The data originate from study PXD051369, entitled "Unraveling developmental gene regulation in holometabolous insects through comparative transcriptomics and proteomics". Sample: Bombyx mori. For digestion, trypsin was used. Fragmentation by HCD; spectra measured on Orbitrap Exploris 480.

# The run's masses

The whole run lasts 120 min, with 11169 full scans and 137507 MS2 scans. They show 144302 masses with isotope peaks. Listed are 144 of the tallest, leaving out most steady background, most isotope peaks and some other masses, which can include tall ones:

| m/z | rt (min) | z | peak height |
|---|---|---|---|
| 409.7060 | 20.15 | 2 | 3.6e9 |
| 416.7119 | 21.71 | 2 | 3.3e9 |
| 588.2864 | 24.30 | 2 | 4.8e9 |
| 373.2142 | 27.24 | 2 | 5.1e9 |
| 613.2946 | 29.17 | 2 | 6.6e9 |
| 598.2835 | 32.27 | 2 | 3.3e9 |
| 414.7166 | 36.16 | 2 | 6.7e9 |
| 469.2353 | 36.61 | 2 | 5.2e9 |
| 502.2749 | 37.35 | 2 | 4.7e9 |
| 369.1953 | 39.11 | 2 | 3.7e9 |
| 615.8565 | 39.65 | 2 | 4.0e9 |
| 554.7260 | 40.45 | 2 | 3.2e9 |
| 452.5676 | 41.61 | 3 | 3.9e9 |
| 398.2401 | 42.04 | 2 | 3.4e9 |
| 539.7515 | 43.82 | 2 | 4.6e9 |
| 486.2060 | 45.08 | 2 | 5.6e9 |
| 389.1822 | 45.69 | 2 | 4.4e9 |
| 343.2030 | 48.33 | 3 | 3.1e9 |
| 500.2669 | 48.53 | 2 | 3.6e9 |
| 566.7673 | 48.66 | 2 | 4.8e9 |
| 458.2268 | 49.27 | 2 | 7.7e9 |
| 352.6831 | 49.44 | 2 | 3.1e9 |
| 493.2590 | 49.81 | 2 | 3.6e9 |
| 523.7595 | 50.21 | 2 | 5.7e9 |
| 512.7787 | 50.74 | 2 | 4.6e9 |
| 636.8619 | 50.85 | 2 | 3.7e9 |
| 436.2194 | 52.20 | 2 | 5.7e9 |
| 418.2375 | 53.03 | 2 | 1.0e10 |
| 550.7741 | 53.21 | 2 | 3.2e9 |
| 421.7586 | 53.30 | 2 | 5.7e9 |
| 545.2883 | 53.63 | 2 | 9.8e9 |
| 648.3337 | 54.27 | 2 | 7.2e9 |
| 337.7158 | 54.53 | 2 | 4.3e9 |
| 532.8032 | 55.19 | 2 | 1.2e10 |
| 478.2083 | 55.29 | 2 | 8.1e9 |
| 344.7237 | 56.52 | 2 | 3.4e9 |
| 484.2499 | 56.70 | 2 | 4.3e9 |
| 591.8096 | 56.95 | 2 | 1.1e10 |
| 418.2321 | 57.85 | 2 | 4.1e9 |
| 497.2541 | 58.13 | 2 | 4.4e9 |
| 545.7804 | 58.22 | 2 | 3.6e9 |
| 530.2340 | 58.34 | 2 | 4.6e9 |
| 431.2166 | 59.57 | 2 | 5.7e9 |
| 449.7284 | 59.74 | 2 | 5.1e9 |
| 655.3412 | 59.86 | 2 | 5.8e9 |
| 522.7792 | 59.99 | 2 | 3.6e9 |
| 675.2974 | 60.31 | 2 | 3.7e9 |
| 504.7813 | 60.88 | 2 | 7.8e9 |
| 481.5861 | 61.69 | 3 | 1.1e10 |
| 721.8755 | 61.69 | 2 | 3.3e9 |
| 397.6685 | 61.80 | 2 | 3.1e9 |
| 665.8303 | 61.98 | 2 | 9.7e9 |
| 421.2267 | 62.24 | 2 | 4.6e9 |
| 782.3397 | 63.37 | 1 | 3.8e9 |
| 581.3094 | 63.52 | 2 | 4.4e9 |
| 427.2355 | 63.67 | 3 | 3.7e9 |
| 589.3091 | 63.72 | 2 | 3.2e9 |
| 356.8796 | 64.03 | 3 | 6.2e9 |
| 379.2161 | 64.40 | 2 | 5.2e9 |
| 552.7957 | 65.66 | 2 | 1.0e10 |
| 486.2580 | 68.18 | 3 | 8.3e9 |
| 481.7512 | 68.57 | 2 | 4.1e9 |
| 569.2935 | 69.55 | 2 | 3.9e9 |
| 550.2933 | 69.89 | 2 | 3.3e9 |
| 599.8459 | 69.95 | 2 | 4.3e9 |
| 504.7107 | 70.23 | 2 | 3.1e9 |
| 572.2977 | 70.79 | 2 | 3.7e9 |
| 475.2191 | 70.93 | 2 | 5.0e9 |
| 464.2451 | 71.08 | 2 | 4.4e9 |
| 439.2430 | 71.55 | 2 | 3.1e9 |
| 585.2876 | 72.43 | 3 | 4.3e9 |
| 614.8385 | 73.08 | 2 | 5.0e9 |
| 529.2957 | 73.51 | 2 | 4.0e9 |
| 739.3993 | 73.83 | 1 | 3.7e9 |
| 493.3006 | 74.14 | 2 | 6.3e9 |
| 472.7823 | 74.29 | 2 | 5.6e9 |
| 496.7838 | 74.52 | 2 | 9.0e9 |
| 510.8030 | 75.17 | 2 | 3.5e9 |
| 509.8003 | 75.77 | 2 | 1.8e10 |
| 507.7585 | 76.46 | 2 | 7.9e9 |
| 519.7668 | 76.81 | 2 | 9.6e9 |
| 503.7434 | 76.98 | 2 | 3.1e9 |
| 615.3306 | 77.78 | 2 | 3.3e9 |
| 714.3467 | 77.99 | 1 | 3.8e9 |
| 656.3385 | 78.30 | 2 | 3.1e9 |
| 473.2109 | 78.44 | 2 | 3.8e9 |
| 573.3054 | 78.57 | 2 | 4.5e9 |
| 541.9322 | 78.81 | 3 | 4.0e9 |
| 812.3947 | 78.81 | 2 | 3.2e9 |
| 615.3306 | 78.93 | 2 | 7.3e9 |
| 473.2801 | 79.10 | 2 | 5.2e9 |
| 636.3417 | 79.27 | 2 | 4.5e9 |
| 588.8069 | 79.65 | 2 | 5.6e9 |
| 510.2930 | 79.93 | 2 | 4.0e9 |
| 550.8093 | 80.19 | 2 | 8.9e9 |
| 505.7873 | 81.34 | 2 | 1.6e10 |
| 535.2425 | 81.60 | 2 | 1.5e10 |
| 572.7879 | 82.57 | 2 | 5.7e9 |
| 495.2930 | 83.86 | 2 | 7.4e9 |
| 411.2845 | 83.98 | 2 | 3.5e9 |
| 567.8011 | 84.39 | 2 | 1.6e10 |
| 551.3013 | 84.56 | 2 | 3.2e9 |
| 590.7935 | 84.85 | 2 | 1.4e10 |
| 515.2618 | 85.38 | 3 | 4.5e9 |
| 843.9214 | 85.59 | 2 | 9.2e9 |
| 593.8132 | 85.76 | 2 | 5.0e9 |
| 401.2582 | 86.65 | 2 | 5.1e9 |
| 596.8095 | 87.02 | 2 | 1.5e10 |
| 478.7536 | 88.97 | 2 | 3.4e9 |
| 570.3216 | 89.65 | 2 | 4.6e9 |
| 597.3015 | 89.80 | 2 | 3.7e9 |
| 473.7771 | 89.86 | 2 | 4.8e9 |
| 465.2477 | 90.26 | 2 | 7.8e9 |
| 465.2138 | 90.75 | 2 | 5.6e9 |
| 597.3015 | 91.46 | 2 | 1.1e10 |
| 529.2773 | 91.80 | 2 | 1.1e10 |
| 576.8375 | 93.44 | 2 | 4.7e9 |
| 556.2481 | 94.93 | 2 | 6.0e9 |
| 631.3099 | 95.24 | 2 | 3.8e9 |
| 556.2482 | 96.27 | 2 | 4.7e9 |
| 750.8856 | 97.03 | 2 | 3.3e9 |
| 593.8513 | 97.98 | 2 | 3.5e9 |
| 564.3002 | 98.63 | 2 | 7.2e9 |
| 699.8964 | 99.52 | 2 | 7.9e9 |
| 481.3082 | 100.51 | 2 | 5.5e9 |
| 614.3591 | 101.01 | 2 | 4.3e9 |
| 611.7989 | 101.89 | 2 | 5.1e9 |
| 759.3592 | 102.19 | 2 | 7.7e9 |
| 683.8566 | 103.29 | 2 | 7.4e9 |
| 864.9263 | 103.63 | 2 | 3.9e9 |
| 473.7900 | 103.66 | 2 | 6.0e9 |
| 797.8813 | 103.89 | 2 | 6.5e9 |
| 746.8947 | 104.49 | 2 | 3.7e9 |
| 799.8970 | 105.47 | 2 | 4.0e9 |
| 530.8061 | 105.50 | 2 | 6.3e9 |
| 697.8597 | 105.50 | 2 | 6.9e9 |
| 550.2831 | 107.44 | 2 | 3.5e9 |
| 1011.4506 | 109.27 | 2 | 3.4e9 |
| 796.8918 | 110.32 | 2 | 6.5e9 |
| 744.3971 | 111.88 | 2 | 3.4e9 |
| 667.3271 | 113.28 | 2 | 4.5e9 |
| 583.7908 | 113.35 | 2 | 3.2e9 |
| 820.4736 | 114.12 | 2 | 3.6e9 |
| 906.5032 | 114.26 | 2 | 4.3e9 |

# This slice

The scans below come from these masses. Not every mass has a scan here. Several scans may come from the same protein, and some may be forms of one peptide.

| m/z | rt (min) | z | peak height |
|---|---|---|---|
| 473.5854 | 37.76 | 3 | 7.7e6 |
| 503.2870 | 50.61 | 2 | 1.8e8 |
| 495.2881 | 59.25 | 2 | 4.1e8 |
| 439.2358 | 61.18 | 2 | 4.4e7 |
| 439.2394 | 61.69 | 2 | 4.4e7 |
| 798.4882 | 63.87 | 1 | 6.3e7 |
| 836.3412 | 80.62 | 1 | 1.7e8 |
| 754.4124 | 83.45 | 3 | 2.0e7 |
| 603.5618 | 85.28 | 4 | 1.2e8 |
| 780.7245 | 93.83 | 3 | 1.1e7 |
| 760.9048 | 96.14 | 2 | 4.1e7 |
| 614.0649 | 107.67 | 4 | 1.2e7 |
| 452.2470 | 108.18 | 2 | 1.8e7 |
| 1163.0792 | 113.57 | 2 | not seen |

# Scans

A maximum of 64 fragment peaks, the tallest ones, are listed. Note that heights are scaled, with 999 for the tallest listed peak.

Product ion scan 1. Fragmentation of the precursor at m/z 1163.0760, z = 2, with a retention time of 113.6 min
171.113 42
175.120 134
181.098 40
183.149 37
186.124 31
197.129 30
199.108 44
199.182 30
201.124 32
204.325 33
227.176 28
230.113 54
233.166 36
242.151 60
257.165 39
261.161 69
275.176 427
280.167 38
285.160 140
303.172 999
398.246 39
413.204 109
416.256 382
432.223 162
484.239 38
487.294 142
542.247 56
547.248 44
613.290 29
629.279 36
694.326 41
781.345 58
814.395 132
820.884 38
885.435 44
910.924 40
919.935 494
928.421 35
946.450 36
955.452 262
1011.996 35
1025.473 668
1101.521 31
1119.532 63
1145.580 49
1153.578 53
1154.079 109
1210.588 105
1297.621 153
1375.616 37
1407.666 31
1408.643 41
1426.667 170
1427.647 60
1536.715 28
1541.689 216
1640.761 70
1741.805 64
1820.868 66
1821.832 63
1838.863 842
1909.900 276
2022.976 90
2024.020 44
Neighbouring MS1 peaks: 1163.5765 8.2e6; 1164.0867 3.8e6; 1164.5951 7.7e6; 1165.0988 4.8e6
Call: (+42.01)-IFIAPTVDESGKPFSFDEQR (confidence 85%)
Peaks accounted for:
  175.120 y1 +R
  432.223 y3 +EQ
  547.248 y4 +D
  781.345 y6 +SF
  928.421 y7 +F
  1025.473 y8 +P
  1153.578 y9 +K
  1210.588 y10 +G
  1297.621 y11 +S
  1426.667 y12 +E
  1541.689 y13 +D
  1640.761 y14 +V
  820.884 y14++
  1741.805 y15 +T
  1838.863 y16 +P
  919.935 y16++
  1909.900 y17 +A
  955.452 y17++
  303.172 b2 +(+42.01)-IF
  416.256 b3 +I
  487.294 b4 +A
  2022.976 b18
  1011.996 b18++
  1408.643 y12-H2O
  1820.868 y16-H2O
  1821.832 y16-NH3
  910.924 y16-H2O++
  946.450 y17-H2O++
  285.160 b2-H2O
  398.246 b3-H2O
  275.176 a2
  1154.079 prec-H2O++
  171.113 int PT-CO
  181.098 int PT-H2O
  186.124 int GK
  199.108 int PT
  201.124 int TV
  233.166 int FI-CO
  261.161 int FI
  413.204 int PTVD
  542.247 int PTVDE
  629.279 int PTVDES

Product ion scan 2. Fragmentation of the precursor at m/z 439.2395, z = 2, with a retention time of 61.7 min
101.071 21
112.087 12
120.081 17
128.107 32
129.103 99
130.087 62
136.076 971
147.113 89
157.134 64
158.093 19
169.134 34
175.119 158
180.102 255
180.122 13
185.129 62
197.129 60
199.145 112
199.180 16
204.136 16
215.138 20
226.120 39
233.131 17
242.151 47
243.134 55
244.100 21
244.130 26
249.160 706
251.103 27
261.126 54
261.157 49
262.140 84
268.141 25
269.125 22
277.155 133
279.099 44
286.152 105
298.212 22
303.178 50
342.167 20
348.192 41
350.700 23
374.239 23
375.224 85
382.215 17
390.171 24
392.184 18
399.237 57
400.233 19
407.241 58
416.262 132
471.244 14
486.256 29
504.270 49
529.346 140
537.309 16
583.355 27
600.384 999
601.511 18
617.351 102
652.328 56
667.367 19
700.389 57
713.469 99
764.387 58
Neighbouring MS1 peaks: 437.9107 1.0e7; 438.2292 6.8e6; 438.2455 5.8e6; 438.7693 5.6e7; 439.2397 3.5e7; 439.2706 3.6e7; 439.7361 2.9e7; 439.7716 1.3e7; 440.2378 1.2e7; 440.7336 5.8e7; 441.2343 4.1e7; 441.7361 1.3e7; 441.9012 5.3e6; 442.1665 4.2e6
Call: LM(+15.99)IELDK (confidence 90%)
Peaks accounted for:
  147.113 y1 +K
  262.140 y2 +D
  375.224 y3 +L
  504.270 y4 +E
  617.351 y5 +I
  764.387 y6 +M(+15.99)
  261.126 b2 +LM(+15.99)
  129.103 y1-H2O
  130.087 y1-NH3
  244.130 y2-H2O
  486.256 y4-H2O
  700.389 y6-CH4SO
  197.129 b2-CH4SO
  667.367 b6-CH4SO
  233.131 a2
  407.241 prec-CH4SO++

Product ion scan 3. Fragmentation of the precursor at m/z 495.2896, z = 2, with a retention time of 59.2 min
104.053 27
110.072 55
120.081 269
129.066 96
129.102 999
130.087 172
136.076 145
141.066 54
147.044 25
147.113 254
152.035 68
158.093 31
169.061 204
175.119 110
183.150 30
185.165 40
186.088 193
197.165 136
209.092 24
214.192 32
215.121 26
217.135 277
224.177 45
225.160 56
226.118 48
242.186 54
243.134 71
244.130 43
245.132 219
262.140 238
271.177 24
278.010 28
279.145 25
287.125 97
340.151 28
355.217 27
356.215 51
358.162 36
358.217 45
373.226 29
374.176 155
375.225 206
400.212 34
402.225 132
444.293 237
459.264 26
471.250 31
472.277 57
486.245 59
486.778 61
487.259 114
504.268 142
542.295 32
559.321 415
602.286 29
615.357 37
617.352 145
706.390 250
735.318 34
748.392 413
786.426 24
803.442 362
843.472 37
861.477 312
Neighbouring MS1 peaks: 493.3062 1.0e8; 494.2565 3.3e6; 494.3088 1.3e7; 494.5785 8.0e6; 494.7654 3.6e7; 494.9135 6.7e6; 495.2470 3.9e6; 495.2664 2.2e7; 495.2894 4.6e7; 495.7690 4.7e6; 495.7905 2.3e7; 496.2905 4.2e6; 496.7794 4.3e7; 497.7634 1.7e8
Compared with scan 2, this peptide measures about 112.10 Da heavier. The peaks in common include that scan's y1, y2, y3, y4 and y5. Moved by the same mass: that scan's b2 to 373.226 (b3 here).
Call: KLMIELDK (confidence 99%)
Peaks accounted for:
  147.113 y1 +K
  262.140 y2 +D
  375.225 y3 +L
  504.268 y4 +E
  617.352 y5 +I
  748.392 y6 +M
  861.477 y7 +L
  242.186 b2 +KL
  373.226 b3 +M
  615.357 b5 +IE
  843.472 b7 +LD
  129.102 y1-H2O
  130.087 y1-NH3
  244.130 y2-H2O
  224.177 b2-H2O
  225.160 b2-NH3
  355.217 b3-H2O
  356.215 b6-NH3++
  214.192 a2
  486.778 prec-NH3++
  340.151 int ELD-H2O
  358.162 int ELD
  358.217 int LMI
  374.176 int MIE
  487.259 int LMIE
  104.053 imm M

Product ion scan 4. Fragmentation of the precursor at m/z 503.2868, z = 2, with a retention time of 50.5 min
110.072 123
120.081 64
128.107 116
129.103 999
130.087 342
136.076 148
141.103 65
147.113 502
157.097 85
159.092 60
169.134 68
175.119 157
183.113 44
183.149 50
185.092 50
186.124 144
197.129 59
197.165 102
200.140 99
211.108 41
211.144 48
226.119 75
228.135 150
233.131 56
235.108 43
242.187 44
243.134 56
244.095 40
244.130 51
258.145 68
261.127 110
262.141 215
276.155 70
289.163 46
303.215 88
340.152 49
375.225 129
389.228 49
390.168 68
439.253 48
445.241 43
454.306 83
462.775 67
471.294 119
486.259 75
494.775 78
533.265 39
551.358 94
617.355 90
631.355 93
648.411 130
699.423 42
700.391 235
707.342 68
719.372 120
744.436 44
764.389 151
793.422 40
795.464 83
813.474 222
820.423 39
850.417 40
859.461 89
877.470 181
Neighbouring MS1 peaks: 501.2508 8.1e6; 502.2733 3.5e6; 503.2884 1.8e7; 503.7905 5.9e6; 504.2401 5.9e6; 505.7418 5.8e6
Against scan 3, this peptide measures about 15.99 Da heavier. Recurring here: that scan's b2, y1, y2, y3 and y5. Shifted by that mass: that scan's b3 to 389.228, b5 to 631.355, b7 to 859.461, y6 to 764.389, y7 to 877.470.
Call: KLM(+15.99)IELDK (confidence 99%)
Peaks accounted for:
  147.113 y1 +K
  262.141 y2 +D
  375.225 y3 +L
  617.355 y5 +IE
  764.389 y6 +M(+15.99)
  877.470 y7 +L
  242.187 b2 +KL
  389.228 b3 +M(+15.99)
  631.355 b5 +IE
  744.436 b6 +L
  859.461 b7 +D
  129.103 y1-H2O
  130.087 y1-NH3
  244.130 y2-H2O
  486.259 y4-H2O
  700.391 y6-CH4SO
  813.474 y7-CH4SO
  795.464 b7-CH4SO
  494.775 prec-NH3++
  390.168 int M(+15.99)IE

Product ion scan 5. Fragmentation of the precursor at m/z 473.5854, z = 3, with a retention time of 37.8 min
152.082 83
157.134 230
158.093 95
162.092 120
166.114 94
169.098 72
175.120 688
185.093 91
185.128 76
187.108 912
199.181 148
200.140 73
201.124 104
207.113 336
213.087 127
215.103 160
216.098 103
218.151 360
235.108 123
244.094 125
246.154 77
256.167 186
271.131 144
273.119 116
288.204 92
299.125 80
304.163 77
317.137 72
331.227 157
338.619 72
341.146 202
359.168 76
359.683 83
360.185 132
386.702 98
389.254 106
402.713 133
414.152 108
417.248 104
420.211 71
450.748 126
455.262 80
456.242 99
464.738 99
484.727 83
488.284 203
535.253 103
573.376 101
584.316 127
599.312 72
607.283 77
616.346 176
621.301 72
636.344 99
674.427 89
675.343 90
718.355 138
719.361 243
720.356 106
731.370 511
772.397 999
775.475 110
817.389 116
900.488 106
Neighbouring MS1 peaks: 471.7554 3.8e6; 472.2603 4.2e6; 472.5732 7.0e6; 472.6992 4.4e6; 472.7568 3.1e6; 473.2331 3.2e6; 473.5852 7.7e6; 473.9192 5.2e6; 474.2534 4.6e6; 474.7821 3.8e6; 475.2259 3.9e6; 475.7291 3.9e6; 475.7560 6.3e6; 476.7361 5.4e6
Call: FSQGVKPGNN(+0.98)TIR (confidence 65%); or FSQGVKPGN(+0.98)NTIR (confidence 30%)
Localization is not certain.
Fragments explained for the first candidate:
  175.120 y1 +R
  288.204 y2 +I
  389.254 y3 +T
  675.343 y6 +GNN(+0.98)
  772.397 y7 +P
  386.702 y7++
  900.488 y8 +K
  450.748 y8++
  636.344 y12++
  235.108 b2 +FS
  158.093 y1-NH3
  584.316 y11-NH3++
  207.113 a2
  273.119 int SQG

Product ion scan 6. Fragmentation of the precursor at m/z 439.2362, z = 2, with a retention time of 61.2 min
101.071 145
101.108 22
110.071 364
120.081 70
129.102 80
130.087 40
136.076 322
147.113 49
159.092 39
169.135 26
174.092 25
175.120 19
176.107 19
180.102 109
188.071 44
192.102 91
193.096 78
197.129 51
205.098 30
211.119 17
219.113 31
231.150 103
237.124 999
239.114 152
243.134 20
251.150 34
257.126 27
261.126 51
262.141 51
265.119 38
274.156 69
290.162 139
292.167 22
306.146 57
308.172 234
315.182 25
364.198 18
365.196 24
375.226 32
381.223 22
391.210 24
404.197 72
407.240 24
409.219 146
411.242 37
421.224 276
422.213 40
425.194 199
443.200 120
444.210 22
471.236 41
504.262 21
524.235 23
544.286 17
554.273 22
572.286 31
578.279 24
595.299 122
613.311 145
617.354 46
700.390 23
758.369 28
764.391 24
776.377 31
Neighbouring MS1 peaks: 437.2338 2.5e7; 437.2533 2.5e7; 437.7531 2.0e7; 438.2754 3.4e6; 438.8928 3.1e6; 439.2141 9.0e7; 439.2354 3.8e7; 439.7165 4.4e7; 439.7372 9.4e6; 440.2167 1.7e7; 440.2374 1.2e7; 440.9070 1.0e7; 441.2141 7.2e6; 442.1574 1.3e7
The same precursor as scan 2. Shared peaks include that scan's b2, y1, y2, y3, y4, y5 and y6.
Call: LM(+15.99)IELDK (confidence 90%)
Peaks accounted for:
  147.113 y1 +K
  262.141 y2 +D
  375.226 y3 +L
  504.262 y4 +E
  617.354 y5 +I
  764.391 y6 +M(+15.99)
  261.126 b2 +LM(+15.99)
  129.102 y1-H2O
  130.087 y1-NH3
  700.390 y6-CH4SO
  197.129 b2-CH4SO
  407.240 prec-CH4SO++
  101.108 imm K

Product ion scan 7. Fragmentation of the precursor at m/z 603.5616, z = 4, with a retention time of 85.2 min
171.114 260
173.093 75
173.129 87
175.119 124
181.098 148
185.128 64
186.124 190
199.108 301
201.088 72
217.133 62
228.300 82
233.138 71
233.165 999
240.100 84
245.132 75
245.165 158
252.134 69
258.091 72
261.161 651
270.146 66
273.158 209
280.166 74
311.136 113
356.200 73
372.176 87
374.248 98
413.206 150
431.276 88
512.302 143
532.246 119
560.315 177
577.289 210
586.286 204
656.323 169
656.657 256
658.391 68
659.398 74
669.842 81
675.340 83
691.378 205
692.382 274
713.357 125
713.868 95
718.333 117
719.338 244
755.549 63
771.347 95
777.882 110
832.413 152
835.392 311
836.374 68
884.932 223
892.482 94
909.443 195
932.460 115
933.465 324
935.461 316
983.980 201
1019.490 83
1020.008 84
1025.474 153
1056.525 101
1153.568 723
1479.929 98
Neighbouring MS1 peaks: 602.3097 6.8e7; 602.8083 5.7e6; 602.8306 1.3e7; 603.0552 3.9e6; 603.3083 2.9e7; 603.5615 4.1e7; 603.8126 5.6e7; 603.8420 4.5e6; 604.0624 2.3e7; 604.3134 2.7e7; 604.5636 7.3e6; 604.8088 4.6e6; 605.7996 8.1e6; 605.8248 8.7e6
Call: IFIAPTVDESGKPFSFDEQRK (confidence 99%)
Peaks accounted for:
  431.276 y3 +QRK
  560.315 y4 +E
  675.340 y5 +D
  909.443 y7 +SF
  1056.525 y8 +F
  1153.568 y9 +P
  577.289 y9++
  669.842 y11++ +GK
  713.357 y12++ +S
  777.882 y13++ +E
  835.392 y14++ +D
  884.932 y15++ +V
  935.461 y16++ +T
  983.980 y17++ +P
  656.323 y17+++
  1019.490 y18++ +A
  261.161 b2 +IF
  374.248 b3 +I
  233.165 a2
  171.114 int PT-CO
  181.098 int PT-H2O
  185.128 int IA
  186.124 int GK
  199.108 int PT
  252.134 int APT-H2O
  270.146 int APT
  273.158 int SGK
  413.206 int PTVD
  656.657 y17+++ isotope

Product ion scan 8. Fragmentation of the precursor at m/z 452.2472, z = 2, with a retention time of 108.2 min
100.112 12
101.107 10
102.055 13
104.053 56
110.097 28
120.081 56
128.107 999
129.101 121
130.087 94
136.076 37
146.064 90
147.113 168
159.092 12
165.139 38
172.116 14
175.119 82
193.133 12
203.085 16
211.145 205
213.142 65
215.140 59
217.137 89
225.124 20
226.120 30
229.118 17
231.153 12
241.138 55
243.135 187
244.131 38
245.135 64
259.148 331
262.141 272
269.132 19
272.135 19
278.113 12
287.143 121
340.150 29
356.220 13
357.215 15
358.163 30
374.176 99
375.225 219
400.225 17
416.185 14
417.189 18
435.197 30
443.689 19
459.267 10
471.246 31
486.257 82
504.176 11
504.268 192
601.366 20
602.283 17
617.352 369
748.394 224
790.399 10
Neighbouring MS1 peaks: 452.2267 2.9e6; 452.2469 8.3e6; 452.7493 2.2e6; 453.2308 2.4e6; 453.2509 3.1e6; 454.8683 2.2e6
Relative to scan 2, this peptide measures about 26.02 Da heavier. Recurring here: that scan's y1, y2, y3, y4 and y5. Shifted by that mass: that scan's b2 to 287.143.
Call: (+42.01)-LMIELDK (confidence 85%)
Peaks accounted for:
  147.113 y1 +K
  262.141 y2 +D
  375.225 y3 +L
  504.268 y4 +E
  617.352 y5 +I
  748.394 y6 +M
  287.143 b2 +(+42.01)-LM
  400.225 b3 +I
  129.101 y1-H2O
  130.087 y1-NH3
  244.131 y2-H2O
  357.215 y3-H2O
  486.257 y4-H2O
  269.132 b2-H2O
  128.107 a1
  259.148 a2
  215.140 int IE-CO
  217.137 int MI-CO
  225.124 int IE-H2O
  229.118 int LD
  243.135 int IE
  245.135 int MI
  340.150 int ELD-H2O
  356.220 int IEL
  358.163 int ELD
  374.176 int MIE
  471.246 int IELD
  101.107 imm K
  102.055 imm E
  104.053 imm M

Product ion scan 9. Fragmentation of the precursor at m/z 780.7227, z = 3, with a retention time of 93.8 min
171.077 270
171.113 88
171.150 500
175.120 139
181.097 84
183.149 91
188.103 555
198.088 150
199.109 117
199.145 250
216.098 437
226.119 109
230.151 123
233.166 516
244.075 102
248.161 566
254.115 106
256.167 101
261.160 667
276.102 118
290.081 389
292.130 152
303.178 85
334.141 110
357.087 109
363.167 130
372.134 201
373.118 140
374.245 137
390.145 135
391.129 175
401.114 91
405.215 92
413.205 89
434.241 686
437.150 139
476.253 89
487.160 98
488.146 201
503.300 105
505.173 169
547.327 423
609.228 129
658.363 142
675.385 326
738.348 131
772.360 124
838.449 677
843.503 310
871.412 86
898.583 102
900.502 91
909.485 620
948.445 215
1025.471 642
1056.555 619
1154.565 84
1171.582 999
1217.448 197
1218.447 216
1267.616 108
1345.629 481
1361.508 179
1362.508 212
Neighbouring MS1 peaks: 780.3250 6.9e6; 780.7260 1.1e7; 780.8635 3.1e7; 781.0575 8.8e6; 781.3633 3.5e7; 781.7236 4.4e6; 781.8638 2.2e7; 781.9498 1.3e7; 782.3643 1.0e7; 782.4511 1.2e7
Call: IFIAPTVDESGK(+57.02)PFSFDEQR (confidence 35%)
Peaks accounted for:
  175.120 y1 +R
  303.178 y2 +Q
  1025.471 y8
  1267.616 y10 +GK(+57.02)
  948.445 y16++
  261.160 b2 +IF
  374.245 b3 +I
  233.166 a2

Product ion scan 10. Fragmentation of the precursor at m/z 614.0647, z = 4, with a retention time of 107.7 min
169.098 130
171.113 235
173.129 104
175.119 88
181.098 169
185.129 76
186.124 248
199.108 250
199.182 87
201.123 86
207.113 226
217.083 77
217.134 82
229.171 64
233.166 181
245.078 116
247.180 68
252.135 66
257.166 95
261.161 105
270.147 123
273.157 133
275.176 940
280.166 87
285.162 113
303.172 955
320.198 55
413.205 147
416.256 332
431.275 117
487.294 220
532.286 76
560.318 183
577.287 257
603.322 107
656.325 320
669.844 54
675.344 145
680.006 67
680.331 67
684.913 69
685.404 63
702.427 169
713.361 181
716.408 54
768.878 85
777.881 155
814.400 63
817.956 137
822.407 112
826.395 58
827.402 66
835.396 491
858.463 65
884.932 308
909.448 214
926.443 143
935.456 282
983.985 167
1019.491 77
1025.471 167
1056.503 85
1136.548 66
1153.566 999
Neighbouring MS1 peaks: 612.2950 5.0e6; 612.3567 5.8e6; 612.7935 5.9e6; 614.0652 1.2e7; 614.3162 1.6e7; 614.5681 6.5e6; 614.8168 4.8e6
Compared with scan 7, the neutral mass is about 42.01 Da heavier. Recurring here: that scan's y12++, y13++, y14++, y15++, y16++, y17++, y17+++ and y18++. Shifted by that mass: scan 7's b2 to 303.172, b3 to 416.256.
Call: (+42.01)-IFIAPTVDESGKPFSFDEQRK (confidence 80%)
Peaks accounted for:
  431.275 y3 +QRK
  560.318 y4 +E
  675.344 y5 +D
  822.407 y6 +F
  909.448 y7 +S
  1056.503 y8 +F
  1153.566 y9 +P
  577.287 y9++
  669.844 y11++ +GK
  713.361 y12++ +S
  777.881 y13++ +E
  835.396 y14++ +D
  884.932 y15++ +V
  935.456 y16++ +T
  983.985 y17++ +P
  656.325 y17+++
  1019.491 y18++ +A
  680.006 y18+++
  303.172 b2 +(+42.01)-IF
  416.256 b3 +I
  487.294 b4 +A
  1136.548 y9-NH3
  768.878 y13-H2O++
  826.395 y14-H2O++
  926.443 y16-H2O++
  285.162 b2-H2O
  275.176 a2
  169.098 int AP
  171.113 int PT-CO
  173.129 int TV-CO
  181.098 int PT-H2O
  185.129 int IA
  186.124 int GK
  199.108 int PT
  201.123 int TV
  217.083 int ES
  233.166 int FI-CO
  245.078 int DE
  252.135 int APT-H2O
  261.161 int FI
  270.147 int APT
  273.157 int SGK
  413.205 int PTVD

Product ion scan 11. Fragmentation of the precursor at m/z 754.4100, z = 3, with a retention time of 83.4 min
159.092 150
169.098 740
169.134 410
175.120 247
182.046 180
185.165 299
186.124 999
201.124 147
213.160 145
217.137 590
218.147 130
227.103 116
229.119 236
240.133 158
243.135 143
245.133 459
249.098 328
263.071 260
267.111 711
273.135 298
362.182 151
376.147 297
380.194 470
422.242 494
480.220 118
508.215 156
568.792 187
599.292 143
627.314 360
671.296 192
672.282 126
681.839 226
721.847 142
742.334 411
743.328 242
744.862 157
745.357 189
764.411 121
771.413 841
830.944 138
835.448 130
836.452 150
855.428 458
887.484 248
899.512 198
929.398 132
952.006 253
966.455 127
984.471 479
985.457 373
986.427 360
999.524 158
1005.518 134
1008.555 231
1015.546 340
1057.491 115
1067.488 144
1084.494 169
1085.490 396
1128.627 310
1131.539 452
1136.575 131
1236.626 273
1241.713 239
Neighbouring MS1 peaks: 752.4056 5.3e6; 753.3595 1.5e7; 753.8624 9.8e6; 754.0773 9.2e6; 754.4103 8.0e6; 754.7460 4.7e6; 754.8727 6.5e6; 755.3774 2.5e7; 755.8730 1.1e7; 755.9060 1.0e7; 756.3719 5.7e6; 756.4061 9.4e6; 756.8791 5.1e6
Call: LMIELDKFSQGVKPGNNTIR picked at isotope +1 (confidence 90%)
Peaks accounted for:
  175.120 y1 +R
  771.413 y7
  899.512 y8 +K
  830.944 y15++
  887.484 y16++ +L
  952.006 y17++ +E
  1008.555 y18++ +I
  245.133 b2 +LM
  422.242 b7++
  186.124 y3-H2O++
  217.137 a2

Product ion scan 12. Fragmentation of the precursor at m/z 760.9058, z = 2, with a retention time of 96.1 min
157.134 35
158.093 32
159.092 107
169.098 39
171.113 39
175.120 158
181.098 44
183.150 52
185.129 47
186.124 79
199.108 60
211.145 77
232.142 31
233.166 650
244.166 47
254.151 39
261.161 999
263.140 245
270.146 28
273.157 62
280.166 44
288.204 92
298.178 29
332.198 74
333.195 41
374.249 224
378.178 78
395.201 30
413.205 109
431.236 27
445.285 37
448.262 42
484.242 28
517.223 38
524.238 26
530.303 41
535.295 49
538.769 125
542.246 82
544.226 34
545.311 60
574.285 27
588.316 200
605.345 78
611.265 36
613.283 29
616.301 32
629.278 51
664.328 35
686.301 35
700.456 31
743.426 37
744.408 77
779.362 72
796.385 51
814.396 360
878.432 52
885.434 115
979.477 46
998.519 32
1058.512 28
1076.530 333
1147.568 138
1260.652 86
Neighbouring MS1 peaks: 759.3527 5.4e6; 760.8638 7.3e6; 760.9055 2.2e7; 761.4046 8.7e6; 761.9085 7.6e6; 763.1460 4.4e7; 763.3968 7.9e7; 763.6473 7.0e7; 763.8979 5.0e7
Against scan 7, the neutral mass is about 890.42 Da lighter. Shared peaks include scan 7's b2 and b3. Moved by the same mass, divided by the ion's charge: that scan's y9 to 263.140 (y2 here), y17++ to 538.769 (y10++ here), y18++ to 574.285 (y11++ here).
Call: IFIAPTVDESGKPF (confidence 99%)
Peaks accounted for:
  263.140 y2 +PF
  448.262 y4 +GK
  535.295 y5 +S
  664.328 y6 +E
  779.362 y7 +D
  878.432 y8 +V
  979.477 y9 +T
  1076.530 y10 +P
  538.769 y10++
  1147.568 y11 +A
  574.285 y11++
  1260.652 y12 +I
  261.161 b2 +IF
  374.249 b3 +I
  445.285 b4 +A
  431.236 y4-NH3
  1058.512 y10-H2O
  233.166 a2
  157.134 int IA-CO
  169.098 int AP
  171.113 int PT-CO
  181.098 int PT-H2O
  185.129 int IA
  186.124 int GK
  199.108 int PT
  270.146 int APT
  273.157 int SGK
  280.166 int PTV-H2O
  298.178 int PTV
  332.198 int FIA
  413.205 int PTVD
  542.246 int PTVDE
  629.278 int PTVDES

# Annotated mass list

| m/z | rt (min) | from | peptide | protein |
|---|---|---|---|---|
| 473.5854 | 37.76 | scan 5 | FSQGVKPGNN(+0.98)TIR (site uncertain) | Phenoloxidase subunit 1 (Q27451) |
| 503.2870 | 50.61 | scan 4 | KLM(+15.99)IELDK | Phenoloxidase subunit 1 (Q27451) |
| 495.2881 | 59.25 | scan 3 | KLMIELDK | Phenoloxidase subunit 1 (Q27451) |
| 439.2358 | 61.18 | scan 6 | LM(+15.99)IELDK | Phenoloxidase subunit 1 (Q27451) |
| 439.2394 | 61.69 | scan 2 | LM(+15.99)IELDK | Phenoloxidase subunit 1 (Q27451) |
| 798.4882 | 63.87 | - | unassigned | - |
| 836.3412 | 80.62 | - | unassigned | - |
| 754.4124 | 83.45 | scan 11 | LMIELDKFSQGVKPGNNTIR picked at isotope +1 | Phenoloxidase subunit 1 (Q27451) |
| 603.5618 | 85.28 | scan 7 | IFIAPTVDESGKPFSFDEQRK | Phenoloxidase subunit 1 (Q27451) |
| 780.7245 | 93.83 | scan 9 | IFIAPTVDESGK(+57.02)PFSFDEQR (only a guess) | Phenoloxidase subunit 1 (Q27451), if the peptide is right |
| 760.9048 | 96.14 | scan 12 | IFIAPTVDESGKPF | Phenoloxidase subunit 1 (Q27451) |
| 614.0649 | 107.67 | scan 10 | (+42.01)-IFIAPTVDESGKPFSFDEQRK (uncertain) | Phenoloxidase subunit 1 (Q27451), if the peptide is right |
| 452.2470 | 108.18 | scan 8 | (+42.01)-LMIELDK | Phenoloxidase subunit 1 (Q27451) |
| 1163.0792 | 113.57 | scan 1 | (+42.01)-IFIAPTVDESGKPFSFDEQR | Phenoloxidase subunit 1 (Q27451) |

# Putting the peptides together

- Scans 1, 2, 3, 4, 5, 6, 7, 8, 11 and 12: 7 peptides of Phenoloxidase subunit 1 (Q27451). These scans cover residues 504-544 of its 685 residues. Scans 9 and 10 may belong here too.